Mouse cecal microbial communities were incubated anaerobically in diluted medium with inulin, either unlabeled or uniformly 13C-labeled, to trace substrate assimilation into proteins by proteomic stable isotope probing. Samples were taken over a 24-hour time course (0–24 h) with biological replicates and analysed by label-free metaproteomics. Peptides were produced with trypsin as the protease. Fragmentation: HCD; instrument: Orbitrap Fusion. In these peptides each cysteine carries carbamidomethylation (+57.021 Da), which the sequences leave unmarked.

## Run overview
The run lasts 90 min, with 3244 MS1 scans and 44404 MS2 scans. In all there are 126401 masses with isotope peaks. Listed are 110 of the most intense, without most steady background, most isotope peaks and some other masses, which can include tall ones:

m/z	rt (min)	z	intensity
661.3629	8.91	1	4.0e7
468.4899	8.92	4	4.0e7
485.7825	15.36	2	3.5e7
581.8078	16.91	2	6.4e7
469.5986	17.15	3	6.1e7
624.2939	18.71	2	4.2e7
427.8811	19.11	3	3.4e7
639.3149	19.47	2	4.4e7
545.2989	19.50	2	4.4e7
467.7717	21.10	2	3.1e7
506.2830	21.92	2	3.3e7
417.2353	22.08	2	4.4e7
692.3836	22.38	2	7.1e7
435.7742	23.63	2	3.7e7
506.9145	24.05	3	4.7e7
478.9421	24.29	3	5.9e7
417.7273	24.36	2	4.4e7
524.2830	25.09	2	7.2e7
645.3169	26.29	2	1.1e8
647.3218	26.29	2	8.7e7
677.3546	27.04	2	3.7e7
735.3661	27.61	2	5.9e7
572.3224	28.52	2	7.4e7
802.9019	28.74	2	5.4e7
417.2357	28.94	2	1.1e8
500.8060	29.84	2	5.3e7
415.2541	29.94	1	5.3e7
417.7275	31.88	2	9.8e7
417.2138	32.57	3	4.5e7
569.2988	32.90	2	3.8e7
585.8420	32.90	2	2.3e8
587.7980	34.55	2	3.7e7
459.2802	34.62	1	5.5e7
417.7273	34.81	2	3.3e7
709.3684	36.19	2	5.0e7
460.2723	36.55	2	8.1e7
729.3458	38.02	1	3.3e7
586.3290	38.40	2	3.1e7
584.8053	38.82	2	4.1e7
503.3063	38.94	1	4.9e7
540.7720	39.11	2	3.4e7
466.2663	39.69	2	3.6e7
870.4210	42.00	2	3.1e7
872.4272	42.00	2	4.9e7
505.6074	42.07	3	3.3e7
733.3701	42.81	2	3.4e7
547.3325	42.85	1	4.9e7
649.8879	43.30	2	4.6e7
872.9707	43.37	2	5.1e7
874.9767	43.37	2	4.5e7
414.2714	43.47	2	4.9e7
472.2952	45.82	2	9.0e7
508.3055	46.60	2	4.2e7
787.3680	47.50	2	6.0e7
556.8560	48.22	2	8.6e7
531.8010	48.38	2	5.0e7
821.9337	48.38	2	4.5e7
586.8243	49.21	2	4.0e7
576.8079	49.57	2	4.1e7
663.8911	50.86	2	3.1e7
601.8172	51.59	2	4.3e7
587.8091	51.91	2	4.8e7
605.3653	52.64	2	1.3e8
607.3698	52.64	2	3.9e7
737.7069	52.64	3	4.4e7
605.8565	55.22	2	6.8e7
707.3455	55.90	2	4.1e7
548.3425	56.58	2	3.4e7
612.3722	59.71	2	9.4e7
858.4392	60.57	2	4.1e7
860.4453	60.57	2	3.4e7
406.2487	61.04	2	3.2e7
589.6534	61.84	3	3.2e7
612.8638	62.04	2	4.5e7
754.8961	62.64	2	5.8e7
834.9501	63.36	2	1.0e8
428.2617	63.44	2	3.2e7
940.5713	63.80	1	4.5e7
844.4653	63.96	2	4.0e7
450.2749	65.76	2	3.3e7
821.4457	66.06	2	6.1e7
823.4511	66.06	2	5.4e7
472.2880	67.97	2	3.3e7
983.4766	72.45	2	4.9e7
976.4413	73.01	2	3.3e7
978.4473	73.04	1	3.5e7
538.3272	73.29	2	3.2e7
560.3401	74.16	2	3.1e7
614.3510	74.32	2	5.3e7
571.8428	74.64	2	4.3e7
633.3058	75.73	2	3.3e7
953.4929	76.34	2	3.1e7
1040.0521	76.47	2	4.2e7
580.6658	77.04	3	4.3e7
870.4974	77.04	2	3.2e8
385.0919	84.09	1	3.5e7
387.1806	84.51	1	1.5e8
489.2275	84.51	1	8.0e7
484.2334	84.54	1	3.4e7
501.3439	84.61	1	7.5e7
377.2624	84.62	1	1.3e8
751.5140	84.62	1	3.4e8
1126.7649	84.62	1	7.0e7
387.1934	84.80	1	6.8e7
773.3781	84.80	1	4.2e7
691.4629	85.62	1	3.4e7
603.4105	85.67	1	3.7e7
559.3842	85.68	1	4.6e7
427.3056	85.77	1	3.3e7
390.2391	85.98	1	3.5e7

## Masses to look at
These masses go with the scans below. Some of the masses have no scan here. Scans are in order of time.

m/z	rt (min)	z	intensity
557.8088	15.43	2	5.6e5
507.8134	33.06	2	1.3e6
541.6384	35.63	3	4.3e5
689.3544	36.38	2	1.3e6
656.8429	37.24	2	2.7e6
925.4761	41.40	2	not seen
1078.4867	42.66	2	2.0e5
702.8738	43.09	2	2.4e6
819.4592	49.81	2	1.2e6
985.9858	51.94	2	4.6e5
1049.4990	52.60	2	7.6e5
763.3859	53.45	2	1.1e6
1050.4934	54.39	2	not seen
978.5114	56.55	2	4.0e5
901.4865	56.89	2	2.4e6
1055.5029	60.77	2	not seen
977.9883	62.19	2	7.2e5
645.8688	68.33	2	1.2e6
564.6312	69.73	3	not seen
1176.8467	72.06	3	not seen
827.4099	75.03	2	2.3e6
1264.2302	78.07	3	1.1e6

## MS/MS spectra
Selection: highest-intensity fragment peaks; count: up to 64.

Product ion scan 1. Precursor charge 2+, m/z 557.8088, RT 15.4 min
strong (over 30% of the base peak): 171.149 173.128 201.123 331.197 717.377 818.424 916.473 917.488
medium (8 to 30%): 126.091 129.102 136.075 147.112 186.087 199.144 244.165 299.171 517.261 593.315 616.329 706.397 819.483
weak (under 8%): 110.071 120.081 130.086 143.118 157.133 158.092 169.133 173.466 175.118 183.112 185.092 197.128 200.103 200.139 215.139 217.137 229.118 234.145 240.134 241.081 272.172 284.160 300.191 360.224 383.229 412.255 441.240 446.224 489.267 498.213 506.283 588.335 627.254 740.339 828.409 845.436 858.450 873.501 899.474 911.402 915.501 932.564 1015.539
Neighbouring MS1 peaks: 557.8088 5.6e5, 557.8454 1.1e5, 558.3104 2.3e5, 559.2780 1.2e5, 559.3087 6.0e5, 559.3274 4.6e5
Peak assignments: none
Rank 1: not identified

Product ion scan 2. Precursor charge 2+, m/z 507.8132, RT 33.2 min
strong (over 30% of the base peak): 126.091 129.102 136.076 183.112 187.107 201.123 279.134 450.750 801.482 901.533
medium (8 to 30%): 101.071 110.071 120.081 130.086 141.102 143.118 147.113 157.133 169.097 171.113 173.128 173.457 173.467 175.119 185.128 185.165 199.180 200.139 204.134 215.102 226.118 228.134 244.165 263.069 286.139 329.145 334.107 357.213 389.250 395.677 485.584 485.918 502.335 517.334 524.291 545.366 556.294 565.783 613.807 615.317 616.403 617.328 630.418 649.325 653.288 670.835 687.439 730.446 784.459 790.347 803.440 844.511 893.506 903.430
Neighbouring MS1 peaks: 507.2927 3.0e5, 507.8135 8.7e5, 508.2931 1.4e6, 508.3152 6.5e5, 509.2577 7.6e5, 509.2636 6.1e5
Peak assignments: [(147.113, "y(1) +K"), (517.334, "y(5)"), (630.418, "y(6) +I"), (844.511, "y(8) +DV"), (901.533, "y(9) +G"), (171.113, "b(2) +IG"), (286.139, "b(3) +D"), (129.102, "y(1)-H2O"), (130.086, "y(1)-NH3"), (143.118, "a(2)")]
Rank 1: IGDVIVATVK (0.90)

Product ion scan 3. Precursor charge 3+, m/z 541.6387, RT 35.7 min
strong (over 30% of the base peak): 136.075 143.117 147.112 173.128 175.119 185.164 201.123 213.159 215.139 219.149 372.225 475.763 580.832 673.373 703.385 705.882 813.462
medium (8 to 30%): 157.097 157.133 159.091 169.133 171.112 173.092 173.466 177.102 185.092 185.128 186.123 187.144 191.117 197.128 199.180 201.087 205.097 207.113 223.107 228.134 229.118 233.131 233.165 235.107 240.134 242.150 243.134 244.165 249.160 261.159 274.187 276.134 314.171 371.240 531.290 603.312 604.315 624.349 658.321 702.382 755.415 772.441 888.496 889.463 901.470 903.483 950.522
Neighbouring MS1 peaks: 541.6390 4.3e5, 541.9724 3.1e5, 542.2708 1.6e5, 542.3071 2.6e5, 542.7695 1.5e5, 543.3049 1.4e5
Peak assignments: [(175.119, "y(1) +R"), (274.187, "y(2) +V"), (371.240, "y(3) +P"), (186.123, "y(3)++"), (813.462, "y(8)"), (950.522, "y(9) +H"), (475.763, "y(9)++"), (580.832, "y(11)++ +PL"), (624.349, "y(12)++ +S"), (705.882, "y(13)++ +Y"), (755.415, "y(14)++ +V"), (213.159, "b(2) +IV"), (185.164, "a(2)"), (136.075, "immonium Y")]
Rank 1: IVYSPLHGTGNIPVR (0.99)

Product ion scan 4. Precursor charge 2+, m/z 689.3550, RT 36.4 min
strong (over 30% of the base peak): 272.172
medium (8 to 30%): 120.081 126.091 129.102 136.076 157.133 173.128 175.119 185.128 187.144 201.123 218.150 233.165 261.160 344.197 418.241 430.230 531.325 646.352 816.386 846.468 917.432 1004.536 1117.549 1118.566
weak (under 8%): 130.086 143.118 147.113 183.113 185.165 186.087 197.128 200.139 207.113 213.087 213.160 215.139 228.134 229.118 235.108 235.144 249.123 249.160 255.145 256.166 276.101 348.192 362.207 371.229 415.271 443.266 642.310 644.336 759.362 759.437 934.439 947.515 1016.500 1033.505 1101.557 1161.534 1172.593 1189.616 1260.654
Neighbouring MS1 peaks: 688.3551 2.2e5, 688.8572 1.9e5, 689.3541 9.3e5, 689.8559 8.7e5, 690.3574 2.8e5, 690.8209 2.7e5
Peak assignments: [(175.119, "y(1) +R"), (272.172, "y(2) +P"), (644.336, "y(6)"), (759.362, "y(7) +D"), (816.386, "y(8) +G"), (917.432, "y(9) +T"), (1016.500, "y(10) +V"), (1117.549, "y(11) +T"), (261.160, "b(2) +IF"), (362.207, "b(3) +T"), (255.145, "y(2)-NH3"), (344.197, "b(3)-H2O"), (443.266, "b(4)-H2O"), (233.165, "a(2)"), (173.128, "internal TV-CO"), (183.113, "internal TV-H2O"), (201.123, "internal TV"), (213.087, "internal DP"), (249.123, "internal FT"), (348.192, "internal FTV"), (120.081, "immonium F")]
Rank 1: IFTVTGDAVSDPR (0.99)

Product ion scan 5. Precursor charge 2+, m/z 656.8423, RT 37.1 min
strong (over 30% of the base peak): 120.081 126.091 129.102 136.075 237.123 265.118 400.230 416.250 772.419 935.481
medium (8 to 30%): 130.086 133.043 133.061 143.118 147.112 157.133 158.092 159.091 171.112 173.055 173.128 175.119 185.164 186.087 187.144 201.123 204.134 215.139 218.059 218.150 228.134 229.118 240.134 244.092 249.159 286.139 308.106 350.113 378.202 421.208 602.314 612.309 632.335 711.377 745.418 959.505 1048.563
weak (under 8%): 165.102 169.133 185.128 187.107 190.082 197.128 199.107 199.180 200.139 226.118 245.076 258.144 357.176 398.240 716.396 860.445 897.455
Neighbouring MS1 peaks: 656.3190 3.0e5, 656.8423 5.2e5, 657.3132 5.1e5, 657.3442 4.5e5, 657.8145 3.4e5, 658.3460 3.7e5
Peak assignments: [(147.112, "y(1) +K"), (218.150, "y(2) +A"), (416.250, "y(4) +PT"), (602.314, "y(6) +GE"), (772.419, "y(8) +GI"), (935.481, "y(9) +Y"), (1048.563, "y(10) +I"), (265.118, "b(2) +TY"), (378.202, "b(3) +I"), (711.377, "b(6) +YGI"), (129.102, "y(1)-H2O"), (130.086, "y(1)-NH3"), (200.139, "y(2)-H2O"), (201.123, "y(2)-NH3"), (398.240, "y(4)-H2O"), (237.123, "a(2)"), (143.118, "internal GI-CO"), (171.112, "internal GI"), (199.107, "internal PT"), (228.134, "internal GIG"), (357.176, "internal GIGE"), (136.075, "immonium Y")]
Rank 1: TYIYGIGEPTAK (0.99)

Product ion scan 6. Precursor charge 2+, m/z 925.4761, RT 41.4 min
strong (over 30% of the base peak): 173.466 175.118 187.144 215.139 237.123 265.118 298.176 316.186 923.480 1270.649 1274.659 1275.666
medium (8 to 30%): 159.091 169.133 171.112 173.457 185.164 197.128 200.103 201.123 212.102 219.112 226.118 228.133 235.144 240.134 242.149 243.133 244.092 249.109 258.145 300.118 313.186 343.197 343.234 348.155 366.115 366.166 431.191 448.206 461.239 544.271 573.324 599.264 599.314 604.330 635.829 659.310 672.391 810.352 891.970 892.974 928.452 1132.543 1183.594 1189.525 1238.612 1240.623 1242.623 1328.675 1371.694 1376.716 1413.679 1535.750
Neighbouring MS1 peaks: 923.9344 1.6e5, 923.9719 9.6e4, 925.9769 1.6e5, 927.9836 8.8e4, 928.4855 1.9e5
Peak assignments: [(343.234, "y(3) +PVK"), (573.324, "y(5) +TE"), (672.391, "y(6) +V"), (1270.649, "y(12)"), (635.829, "y(12)++"), (1371.694, "y(13) +T"), (215.139, "b(2) +TI"), (316.186, "b(3) +T"), (197.128, "b(2)-H2O"), (298.176, "b(3)-H2O"), (461.239, "b(4)-H2O"), (187.144, "a(2)"), (300.118, "internal PSD"), (348.155, "internal TYT-H2O"), (366.166, "internal TYT"), (599.264, "internal PSDEAV")]
Rank 1: TITYTPSDEAVVTEPVK (0.90)

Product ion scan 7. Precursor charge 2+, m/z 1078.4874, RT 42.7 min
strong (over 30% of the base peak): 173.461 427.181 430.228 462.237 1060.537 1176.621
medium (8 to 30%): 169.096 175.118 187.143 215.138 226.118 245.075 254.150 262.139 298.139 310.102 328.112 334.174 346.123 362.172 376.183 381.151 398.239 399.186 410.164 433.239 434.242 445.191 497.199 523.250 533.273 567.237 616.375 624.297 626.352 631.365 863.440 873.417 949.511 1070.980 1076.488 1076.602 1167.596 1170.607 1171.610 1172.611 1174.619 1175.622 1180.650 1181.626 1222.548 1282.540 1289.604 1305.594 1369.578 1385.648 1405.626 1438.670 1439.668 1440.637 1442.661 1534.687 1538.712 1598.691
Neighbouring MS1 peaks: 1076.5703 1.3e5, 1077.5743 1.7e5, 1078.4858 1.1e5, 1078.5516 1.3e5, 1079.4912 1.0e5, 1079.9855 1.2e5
Peak assignments: [(462.237, "y(4)"), (533.273, "y(5) +A"), (1282.540, "y(11)"), (1369.578, "y(12) +S"), (1440.637, "y(13) +A"), (1598.691, "y(15) +SA"), (245.075, "b(2) +ED"), (346.123, "b(3) +T"), (445.191, "b(4) +V"), (398.239, "y(4)-CH4SO"), (1305.594, "y(12)-CH4SO"), (1534.687, "y(15)-CH4SO"), (328.112, "b(3)-H2O"), (427.181, "b(4)-H2O")]
Rank 1: EDTVISAASCTTNCLAPM(ox)AK (0.90)

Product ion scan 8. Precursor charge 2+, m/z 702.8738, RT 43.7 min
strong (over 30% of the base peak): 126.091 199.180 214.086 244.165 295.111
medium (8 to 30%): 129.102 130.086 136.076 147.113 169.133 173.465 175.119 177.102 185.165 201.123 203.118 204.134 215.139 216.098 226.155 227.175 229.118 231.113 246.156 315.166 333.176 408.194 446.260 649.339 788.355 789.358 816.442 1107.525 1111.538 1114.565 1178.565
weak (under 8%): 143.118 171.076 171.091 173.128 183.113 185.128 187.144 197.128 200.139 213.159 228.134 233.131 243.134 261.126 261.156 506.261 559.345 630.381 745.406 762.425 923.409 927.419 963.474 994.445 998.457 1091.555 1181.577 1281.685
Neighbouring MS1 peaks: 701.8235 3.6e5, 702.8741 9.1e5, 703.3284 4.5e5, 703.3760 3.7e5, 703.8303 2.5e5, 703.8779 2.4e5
Peak assignments: [(147.113, "y(1) +K"), (204.134, "y(2) +G"), (333.176, "y(3) +E"), (446.260, "y(4) +I"), (559.345, "y(5) +I"), (630.381, "y(6) +A"), (745.406, "y(7) +D"), (816.442, "y(8) +A"), (963.474, "y(9) +M(ox)"), (1178.565, "y(12) +SGA"), (227.175, "b(2) +LI"), (129.102, "y(1)-H2O"), (130.086, "y(1)-NH3"), (315.166, "y(3)-H2O"), (1114.565, "y(12)-CH4SO"), (199.180, "a(2)"), (216.098, "internal SGA")]
Rank 1: LISGAM(ox)ADAIIEGK (0.99)

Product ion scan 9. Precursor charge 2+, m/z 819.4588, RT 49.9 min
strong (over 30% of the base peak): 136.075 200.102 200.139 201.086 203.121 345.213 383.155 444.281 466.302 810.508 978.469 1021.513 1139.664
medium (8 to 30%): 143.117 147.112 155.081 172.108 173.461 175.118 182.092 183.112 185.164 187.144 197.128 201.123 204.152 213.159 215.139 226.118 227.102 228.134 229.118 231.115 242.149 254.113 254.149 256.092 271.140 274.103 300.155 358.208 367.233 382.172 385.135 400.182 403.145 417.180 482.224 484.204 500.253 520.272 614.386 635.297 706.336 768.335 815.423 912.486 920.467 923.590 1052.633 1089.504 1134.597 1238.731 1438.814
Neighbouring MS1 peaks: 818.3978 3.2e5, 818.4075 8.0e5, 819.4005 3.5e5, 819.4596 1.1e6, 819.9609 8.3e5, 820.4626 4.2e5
Peak assignments: [(147.112, "y(1) +K"), (345.213, "y(3) +PT"), (444.281, "y(4) +V"), (614.386, "y(6) +GI"), (810.508, "y(8) +PV"), (923.590, "y(9) +I"), (1052.633, "y(10) +E"), (1139.664, "y(11) +S"), (1238.731, "y(12) +V"), (1438.814, "y(14) +AE"), (200.102, "b(2) +QA"), (271.140, "b(3) +A"), (400.182, "b(4) +E"), (182.092, "b(2)-H2O"), (254.113, "b(3)-NH3"), (382.172, "b(4)-H2O"), (383.155, "b(4)-NH3"), (482.224, "b(5)-NH3"), (172.108, "a(2)"), (254.149, "internal PVG"), (300.155, "internal AEV"), (367.233, "internal IPVG"), (466.302, "internal PVGIV")]
Rank 1: QAAEVSEIPVGIVPTK (0.99)

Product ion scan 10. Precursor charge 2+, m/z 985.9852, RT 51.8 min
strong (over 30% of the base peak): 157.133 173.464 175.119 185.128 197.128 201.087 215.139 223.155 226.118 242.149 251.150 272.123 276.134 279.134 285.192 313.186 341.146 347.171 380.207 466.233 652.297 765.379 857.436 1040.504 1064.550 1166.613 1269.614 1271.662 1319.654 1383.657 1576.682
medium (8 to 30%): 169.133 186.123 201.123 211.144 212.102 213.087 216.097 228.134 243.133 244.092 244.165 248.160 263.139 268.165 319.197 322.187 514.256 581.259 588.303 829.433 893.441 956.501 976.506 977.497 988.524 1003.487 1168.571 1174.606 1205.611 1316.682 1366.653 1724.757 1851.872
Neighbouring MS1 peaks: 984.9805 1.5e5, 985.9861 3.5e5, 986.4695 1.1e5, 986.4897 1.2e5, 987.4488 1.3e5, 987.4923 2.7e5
Peak assignments: [(248.160, "y(2) +TK"), (319.197, "y(3) +A"), (466.233, "y(4) +M(ox)"), (581.259, "y(5) +D"), (652.297, "y(6) +A"), (765.379, "y(7) +L"), (893.441, "y(8) +Q"), (1040.504, "y(9) +F"), (1168.571, "y(10) +Q"), (1269.614, "y(11) +T"), (1383.657, "y(12) +N"), (185.128, "b(2) +AI"), (242.149, "b(3) +G"), (313.186, "b(4) +A"), (976.506, "y(9)-CH4SO"), (1205.611, "y(11)-CH4SO"), (1319.654, "y(12)-CH4SO"), (157.133, "a(2)"), (285.192, "a(4)"), (276.134, "internal GAF"), (347.171, "internal AFQ")]
Rank 1: AIGAFQNTQFQLADM(ox)ATK (0.99)

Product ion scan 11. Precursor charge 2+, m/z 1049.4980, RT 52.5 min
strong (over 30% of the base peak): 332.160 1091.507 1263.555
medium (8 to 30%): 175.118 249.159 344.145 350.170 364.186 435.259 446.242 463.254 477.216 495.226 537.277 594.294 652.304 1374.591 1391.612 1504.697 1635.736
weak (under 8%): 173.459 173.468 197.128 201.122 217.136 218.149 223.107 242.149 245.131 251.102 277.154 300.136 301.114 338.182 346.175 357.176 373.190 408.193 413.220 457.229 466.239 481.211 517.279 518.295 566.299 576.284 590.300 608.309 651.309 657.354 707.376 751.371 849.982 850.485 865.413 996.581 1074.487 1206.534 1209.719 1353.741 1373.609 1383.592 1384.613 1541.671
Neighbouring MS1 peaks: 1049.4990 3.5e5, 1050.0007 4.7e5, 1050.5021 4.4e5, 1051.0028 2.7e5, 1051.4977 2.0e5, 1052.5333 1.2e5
Peak assignments: [(218.149, "y(2) +AK"), (446.242, "y(4) +PM"), (517.279, "y(5) +A"), (1383.592, "y(13)"), (1541.671, "y(15) +SA"), (344.145, "b(3) +DDI"), (457.229, "b(4) +I"), (201.122, "y(2)-NH3"), (332.160, "y(3)-NH3")]
Rank 1: DDIIVSAGSCTTSCLAPMAK as its M+1 isotope (0.75)

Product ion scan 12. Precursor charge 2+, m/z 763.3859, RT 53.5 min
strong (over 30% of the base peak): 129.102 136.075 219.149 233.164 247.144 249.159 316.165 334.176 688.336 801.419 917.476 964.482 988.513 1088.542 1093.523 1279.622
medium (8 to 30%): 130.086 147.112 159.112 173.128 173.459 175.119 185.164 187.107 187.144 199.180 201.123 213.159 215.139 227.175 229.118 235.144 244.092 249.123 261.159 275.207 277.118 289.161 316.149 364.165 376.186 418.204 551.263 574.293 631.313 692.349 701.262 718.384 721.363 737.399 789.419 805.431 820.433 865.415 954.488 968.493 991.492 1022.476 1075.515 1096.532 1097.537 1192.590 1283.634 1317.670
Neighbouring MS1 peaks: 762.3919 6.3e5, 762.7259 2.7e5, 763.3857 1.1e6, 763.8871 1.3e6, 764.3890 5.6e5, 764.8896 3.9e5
Peak assignments: [(175.119, "y(1) +R"), (289.161, "y(3) +GG"), (418.204, "y(4) +E"), (631.313, "y(6) +NV"), (688.336, "y(7) +G"), (801.419, "y(8) +L"), (964.482, "y(9) +Y"), (1093.523, "y(10) +E"), (1192.590, "y(11) +V"), (1279.622, "y(12) +S"), (247.144, "b(2) +VF"), (334.176, "b(3) +S"), (1075.515, "y(10)-H2O"), (316.165, "b(3)-H2O"), (991.492, "b(9)-H2O"), (219.149, "a(2)"), (159.112, "internal SV-CO"), (187.107, "internal SV"), (201.123, "internal VE-CO"), (229.118, "internal VE"), (244.092, "internal EGG"), (316.149, "internal SVE"), (136.075, "immonium Y")]
Rank 1: VFSVEYLGNVEGGR (0.99)

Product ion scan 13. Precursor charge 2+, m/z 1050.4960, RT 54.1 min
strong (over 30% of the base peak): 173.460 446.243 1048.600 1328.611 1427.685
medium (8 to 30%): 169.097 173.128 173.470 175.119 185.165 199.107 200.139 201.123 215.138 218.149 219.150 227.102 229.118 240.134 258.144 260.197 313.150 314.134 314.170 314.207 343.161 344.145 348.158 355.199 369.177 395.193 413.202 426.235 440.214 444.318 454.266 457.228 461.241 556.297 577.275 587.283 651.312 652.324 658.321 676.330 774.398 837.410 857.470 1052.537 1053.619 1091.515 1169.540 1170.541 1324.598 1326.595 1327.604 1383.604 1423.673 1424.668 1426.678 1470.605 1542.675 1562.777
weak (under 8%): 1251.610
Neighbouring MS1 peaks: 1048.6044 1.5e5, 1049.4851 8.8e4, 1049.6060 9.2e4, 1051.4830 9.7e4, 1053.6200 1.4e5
Peak assignments: [(218.149, "y(2) +AK"), (446.243, "y(4) +PM"), (1383.604, "y(13)"), (344.145, "b(3) +DDI"), (457.228, "b(4) +I"), (556.297, "b(5) +V"), (200.139, "y(2)-H2O"), (201.123, "y(2)-NH3")]
Rank 1: DDIIVSAGSCTTSCLAPMAK as its M+3 isotope (0.90)

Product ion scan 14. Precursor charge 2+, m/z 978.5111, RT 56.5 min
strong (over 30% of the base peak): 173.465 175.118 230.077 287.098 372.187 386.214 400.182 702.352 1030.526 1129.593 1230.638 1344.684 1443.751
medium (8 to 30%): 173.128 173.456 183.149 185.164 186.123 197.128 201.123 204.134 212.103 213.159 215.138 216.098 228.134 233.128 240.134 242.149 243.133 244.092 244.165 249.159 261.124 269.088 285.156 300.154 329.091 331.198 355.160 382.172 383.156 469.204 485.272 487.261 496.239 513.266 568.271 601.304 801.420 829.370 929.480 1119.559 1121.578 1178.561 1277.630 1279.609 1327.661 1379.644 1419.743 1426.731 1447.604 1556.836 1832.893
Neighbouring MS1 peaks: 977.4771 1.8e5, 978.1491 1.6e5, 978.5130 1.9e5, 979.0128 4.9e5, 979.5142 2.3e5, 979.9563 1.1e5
Peak assignments: [(175.118, "y(1) +R"), (386.214, "y(3) +PN"), (487.261, "y(4) +T"), (601.304, "y(5) +N"), (702.352, "y(6) +T"), (801.420, "y(7) +V"), (929.480, "y(8) +Q"), (1030.526, "y(9) +T"), (1129.593, "y(10) +V"), (1230.638, "y(11) +T"), (1344.684, "y(12) +N"), (1443.751, "y(13) +V"), (1556.836, "y(14) +I"), (230.077, "b(2) +DN"), (287.098, "b(3) +G"), (400.182, "b(4) +L"), (513.266, "b(5) +I"), (1327.661, "y(12)-NH3"), (1426.731, "y(13)-NH3"), (269.088, "b(3)-H2O"), (382.172, "b(4)-H2O"), (383.156, "b(4)-NH3"), (496.239, "b(5)-NH3"), (372.187, "a(4)"), (485.272, "a(5)"), (173.128, "internal TV-CO"), (185.164, "internal IV-CO"), (201.123, "internal TV"), (212.103, "internal PN"), (213.159, "internal IV"), (216.098, "internal NT"), (228.134, "internal QV"), (285.156, "internal NGL")]
Rank 1: DNGLIVNTVTQVTNTPNR (0.98)

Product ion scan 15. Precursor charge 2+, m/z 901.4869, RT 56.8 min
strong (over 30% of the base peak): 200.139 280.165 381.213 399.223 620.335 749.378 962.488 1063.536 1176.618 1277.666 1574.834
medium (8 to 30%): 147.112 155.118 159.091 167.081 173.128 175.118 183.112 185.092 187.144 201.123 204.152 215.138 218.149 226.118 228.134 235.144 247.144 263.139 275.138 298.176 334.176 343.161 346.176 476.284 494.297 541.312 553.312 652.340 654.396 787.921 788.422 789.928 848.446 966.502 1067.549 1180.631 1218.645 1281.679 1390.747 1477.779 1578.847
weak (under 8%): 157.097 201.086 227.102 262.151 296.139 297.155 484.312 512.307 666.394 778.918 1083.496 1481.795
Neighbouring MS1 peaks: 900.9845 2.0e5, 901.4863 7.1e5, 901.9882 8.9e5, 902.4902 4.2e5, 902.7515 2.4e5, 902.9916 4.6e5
Peak assignments: [(175.118, "y(1) +R"), (262.151, "y(2) +S"), (476.284, "y(4) +TL"), (620.335, "y(6) +GS"), (749.378, "y(7) +E"), (848.446, "y(8) +V"), (962.488, "y(9) +N"), (1063.536, "y(10) +T"), (1176.618, "y(11) +I"), (1277.666, "y(12) +T"), (1390.747, "y(13) +L"), (1477.779, "y(14) +S"), (1574.834, "y(15) +P"), (787.921, "y(15)++"), (228.134, "b(2) +NI"), (778.918, "y(15)-H2O++"), (200.139, "a(2)"), (157.097, "internal PS-CO"), (167.081, "internal PS-H2O"), (173.128, "internal SL-CO"), (183.112, "internal SL-H2O"), (185.092, "internal PS"), (187.144, "internal LT-CO"), (201.123, "internal SL"), (215.138, "internal LT"), (280.165, "internal IPS-H2O"), (298.176, "internal IPS"), (343.161, "internal NVE"), (399.223, "internal PSLT"), (512.307, "internal PSLTI"), (788.422, "y(15)++ isotope")]
Rank 1: NIPSLTITNVEGSTLSR (0.99)

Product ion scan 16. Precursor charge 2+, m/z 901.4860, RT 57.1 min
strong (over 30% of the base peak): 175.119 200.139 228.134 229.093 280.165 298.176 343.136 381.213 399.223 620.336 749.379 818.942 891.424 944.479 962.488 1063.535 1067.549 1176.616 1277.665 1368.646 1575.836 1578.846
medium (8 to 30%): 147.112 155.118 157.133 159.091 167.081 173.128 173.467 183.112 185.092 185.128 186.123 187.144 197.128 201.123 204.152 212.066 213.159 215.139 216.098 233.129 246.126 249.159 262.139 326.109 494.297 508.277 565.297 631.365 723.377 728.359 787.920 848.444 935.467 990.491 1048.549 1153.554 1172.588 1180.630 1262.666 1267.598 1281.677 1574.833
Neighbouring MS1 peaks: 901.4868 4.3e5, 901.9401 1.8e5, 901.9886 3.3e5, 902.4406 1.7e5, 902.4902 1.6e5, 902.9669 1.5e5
Same precursor as scan 15 and at about the same time. Recurring here: scan 15's y(7), y(8), y(9), y(10), y(11), y(12), y(15) and y(15)++.
Peak assignments: [(175.119, "y(1) +R"), (620.336, "y(6)"), (749.379, "y(7) +E"), (848.444, "y(8) +V"), (962.488, "y(9) +N"), (1063.535, "y(10) +T"), (1176.616, "y(11) +I"), (1277.665, "y(12) +T"), (1574.833, "y(15) +PSL"), (787.920, "y(15)++"), (228.134, "b(2) +NI"), (944.479, "y(9)-H2O"), (508.277, "b(5)-NH3"), (200.139, "a(2)"), (280.165, "internal IPS-H2O"), (298.176, "internal IPS"), (399.223, "internal PSLT"), (1575.836, "y(15) isotope")]
Rank 1: NIPSLTITNVEGSTLSR (0.99)

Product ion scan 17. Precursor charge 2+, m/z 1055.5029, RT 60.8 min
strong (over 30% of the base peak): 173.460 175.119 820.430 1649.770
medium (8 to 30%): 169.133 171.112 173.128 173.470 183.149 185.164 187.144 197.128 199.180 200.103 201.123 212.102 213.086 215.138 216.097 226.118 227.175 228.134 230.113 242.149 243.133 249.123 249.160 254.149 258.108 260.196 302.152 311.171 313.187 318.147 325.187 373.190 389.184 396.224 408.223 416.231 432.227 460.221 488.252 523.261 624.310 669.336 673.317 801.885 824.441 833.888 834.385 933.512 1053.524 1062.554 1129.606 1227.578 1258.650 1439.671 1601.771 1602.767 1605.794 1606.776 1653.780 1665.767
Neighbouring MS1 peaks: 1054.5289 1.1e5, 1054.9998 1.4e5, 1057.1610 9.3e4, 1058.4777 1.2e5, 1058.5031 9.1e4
Peak assignments: [(175.119, "y(1) +R"), (523.261, "y(4) +SNF"), (624.310, "y(5) +T"), (820.430, "y(7) +PV"), (933.512, "y(8) +I"), (1062.554, "y(9) +E"), (1649.770, "y(15)"), (171.112, "b(2) +GL"), (318.147, "b(3) +M(ox)"), (389.184, "b(4) +A"), (460.221, "b(5) +A"), (254.149, "b(3)-CH4SO"), (325.187, "b(4)-CH4SO"), (396.224, "b(5)-CH4SO"), (432.227, "a(5)")]
Rank 1: GLM(ox)AAPNGGMMEIPVTSNFR as its M+1 isotope (0.90); else GLMAAPNGGM(ox)MEIPVTSNFR as its M+1 isotope (0.05)
The fragments leave the site open.

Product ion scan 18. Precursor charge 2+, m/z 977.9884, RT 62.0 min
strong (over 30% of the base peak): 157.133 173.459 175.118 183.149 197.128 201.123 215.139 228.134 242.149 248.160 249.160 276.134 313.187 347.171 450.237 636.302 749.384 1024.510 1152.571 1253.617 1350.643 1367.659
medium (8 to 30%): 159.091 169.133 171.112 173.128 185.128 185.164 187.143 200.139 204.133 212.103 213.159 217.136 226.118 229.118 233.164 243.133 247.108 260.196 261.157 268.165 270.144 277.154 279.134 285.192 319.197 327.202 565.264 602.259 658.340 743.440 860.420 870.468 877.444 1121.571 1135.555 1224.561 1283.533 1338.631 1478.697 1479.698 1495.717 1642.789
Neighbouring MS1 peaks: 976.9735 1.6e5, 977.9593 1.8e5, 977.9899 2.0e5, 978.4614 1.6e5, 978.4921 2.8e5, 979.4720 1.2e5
Against scan 10, this peptide measures about 15.99 Da lighter. The peaks in common include that scan's b(2), b(3), b(4), y(2) and y(3). Shifted by that mass: that scan's y(4) to 450.237, y(5) to 565.264, y(6) to 636.302, y(7) to 749.384, y(8) to 877.444.
Peak assignments: [(248.160, "y(2) +TK"), (319.197, "y(3) +A"), (450.237, "y(4) +M"), (565.264, "y(5) +D"), (636.302, "y(6) +A"), (749.384, "y(7) +L"), (877.444, "y(8) +Q"), (1024.510, "y(9) +F"), (1152.571, "y(10) +Q"), (1253.617, "y(11) +T"), (1367.659, "y(12) +N"), (1495.717, "y(13) +Q"), (1642.789, "y(14) +F"), (185.128, "b(2) +AI"), (242.149, "b(3) +G"), (313.187, "b(4) +A"), (860.420, "y(8)-NH3"), (1350.643, "y(12)-NH3"), (1478.697, "y(13)-NH3"), (157.133, "a(2)"), (285.192, "a(4)"), (171.112, "internal IG"), (276.134, "internal FQ"), (347.171, "internal AFQ"), (1479.698, "y(13)-NH3 isotope")]
Rank 1: AIGAFQNTQFQLADMATK (0.99)

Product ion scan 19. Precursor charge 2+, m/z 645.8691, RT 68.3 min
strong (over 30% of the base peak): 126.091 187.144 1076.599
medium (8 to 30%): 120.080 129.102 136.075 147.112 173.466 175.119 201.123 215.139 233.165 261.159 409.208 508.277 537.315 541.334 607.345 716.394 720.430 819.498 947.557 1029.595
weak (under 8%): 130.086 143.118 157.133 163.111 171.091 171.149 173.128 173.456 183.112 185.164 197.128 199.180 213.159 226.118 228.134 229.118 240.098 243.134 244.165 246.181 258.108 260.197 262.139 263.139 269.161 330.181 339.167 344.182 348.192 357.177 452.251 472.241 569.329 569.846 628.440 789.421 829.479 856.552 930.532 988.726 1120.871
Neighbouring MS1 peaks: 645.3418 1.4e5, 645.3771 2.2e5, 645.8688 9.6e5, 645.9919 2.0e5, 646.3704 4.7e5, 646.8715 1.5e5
Peak assignments: [(147.112, "y(1) +K"), (246.181, "y(2) +V"), (508.277, "y(4) +FD"), (228.134, "b(2) +QV"), (930.532, "b(8)"), (129.102, "y(1)-H2O"), (130.086, "y(1)-NH3"), (344.182, "y(3)-NH3"), (452.251, "b(4)-H2O"), (120.080, "immonium F")]
Rank 1: QVLESLIFDVK (0.65)

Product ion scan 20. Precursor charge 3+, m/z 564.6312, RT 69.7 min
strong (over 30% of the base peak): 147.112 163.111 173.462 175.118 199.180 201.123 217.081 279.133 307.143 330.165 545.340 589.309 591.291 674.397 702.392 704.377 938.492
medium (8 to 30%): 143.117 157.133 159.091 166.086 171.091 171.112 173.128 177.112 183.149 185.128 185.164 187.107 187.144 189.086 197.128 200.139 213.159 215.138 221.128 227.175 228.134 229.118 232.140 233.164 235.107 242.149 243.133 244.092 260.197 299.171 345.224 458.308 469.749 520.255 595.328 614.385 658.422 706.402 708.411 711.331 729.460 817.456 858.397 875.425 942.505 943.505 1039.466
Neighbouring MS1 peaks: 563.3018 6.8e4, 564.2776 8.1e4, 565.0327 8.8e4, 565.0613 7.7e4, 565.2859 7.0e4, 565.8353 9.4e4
Peak assignments: [(147.112, "y(1) +K"), (307.143, "y(2) +C"), (520.255, "y(4) +NV"), (591.291, "y(5) +A"), (704.377, "y(6) +L"), (817.456, "y(7) +L"), (875.425, "b(8)"), (858.397, "b(8)-NH3")]
Rank 1: AGNYQIDLLLANVCK (0.90)

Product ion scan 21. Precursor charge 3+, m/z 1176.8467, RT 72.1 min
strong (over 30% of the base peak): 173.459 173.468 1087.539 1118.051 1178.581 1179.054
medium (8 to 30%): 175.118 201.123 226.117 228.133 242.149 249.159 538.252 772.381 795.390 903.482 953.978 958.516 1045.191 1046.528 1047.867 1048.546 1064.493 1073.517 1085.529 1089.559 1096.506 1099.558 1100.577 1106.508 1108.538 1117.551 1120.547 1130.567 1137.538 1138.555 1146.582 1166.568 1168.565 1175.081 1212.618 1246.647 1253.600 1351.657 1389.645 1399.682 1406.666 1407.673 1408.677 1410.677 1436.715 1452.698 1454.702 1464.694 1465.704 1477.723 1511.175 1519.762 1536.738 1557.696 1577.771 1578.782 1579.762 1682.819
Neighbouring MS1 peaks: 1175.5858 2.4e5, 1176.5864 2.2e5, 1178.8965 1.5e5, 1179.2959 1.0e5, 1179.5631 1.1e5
Peak assignments: none
Rank 1: unknown

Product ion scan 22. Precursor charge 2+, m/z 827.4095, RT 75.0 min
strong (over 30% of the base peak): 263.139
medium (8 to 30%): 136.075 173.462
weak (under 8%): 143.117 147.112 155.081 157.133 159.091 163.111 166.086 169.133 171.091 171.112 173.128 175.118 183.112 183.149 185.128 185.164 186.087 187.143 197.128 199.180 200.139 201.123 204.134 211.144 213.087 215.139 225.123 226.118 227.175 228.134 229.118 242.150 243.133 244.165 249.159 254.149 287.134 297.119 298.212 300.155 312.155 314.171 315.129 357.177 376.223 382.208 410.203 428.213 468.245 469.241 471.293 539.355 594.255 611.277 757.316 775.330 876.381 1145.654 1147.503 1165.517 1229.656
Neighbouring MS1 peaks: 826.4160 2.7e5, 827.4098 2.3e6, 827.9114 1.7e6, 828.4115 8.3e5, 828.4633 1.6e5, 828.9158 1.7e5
Peak assignments: [(166.086, "y(1) +F"), (263.139, "y(2) +P"), (376.223, "y(3) +I"), (315.129, "b(3) +EAN"), (428.213, "b(4) +L"), (1165.517, "b(11)"), (471.293, "y(4)-H2O"), (297.119, "b(3)-H2O"), (410.203, "b(4)-H2O"), (611.277, "b(6)-H2O"), (775.330, "b(7)-NH3"), (1147.503, "b(11)-H2O"), (287.134, "a(3)"), (173.128, "internal SI-CO"), (183.112, "internal SI-H2O"), (183.149, "internal IP-CO"), (186.087, "internal AN"), (199.180, "internal II-CO"), (200.139, "internal NL-CO"), (201.123, "internal SI"), (211.144, "internal IP"), (227.175, "internal II"), (228.134, "internal NL"), (136.075, "immonium Y")]
Rank 1: EANLNSYTGQSIIPF (0.90)

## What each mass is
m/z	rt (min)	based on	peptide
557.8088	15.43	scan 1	no label
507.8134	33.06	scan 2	IGDVIVATVK
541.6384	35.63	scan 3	IVYSPLHGTGNIPVR
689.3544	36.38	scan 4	IFTVTGDAVSDPR
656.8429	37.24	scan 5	TYIYGIGEPTAK
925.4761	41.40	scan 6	TITYTPSDEAVVTEPVK
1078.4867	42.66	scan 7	EDTVISAASCTTNCLAPM(ox)AK
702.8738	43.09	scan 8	LISGAM(ox)ADAIIEGK
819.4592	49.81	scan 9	QAAEVSEIPVGIVPTK
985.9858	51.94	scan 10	AIGAFQNTQFQLADM(ox)ATK
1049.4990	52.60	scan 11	DDIIVSAGSCTTSCLAPMAK as its M+1 isotope (uncertain)
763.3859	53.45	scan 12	VFSVEYLGNVEGGR
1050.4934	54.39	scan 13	DDIIVSAGSCTTSCLAPMAK as its M+3 isotope
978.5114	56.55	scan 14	DNGLIVNTVTQVTNTPNR
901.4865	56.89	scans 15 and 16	NIPSLTITNVEGSTLSR
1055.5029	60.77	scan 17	GLM(ox)AAPNGGMMEIPVTSNFR as its M+1 isotope (site uncertain)
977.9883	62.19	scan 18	AIGAFQNTQFQLADMATK
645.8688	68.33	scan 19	QVLESLIFDVK (uncertain)
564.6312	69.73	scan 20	AGNYQIDLLLANVCK
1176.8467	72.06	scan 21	no label
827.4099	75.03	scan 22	EANLNSYTGQSIIPF
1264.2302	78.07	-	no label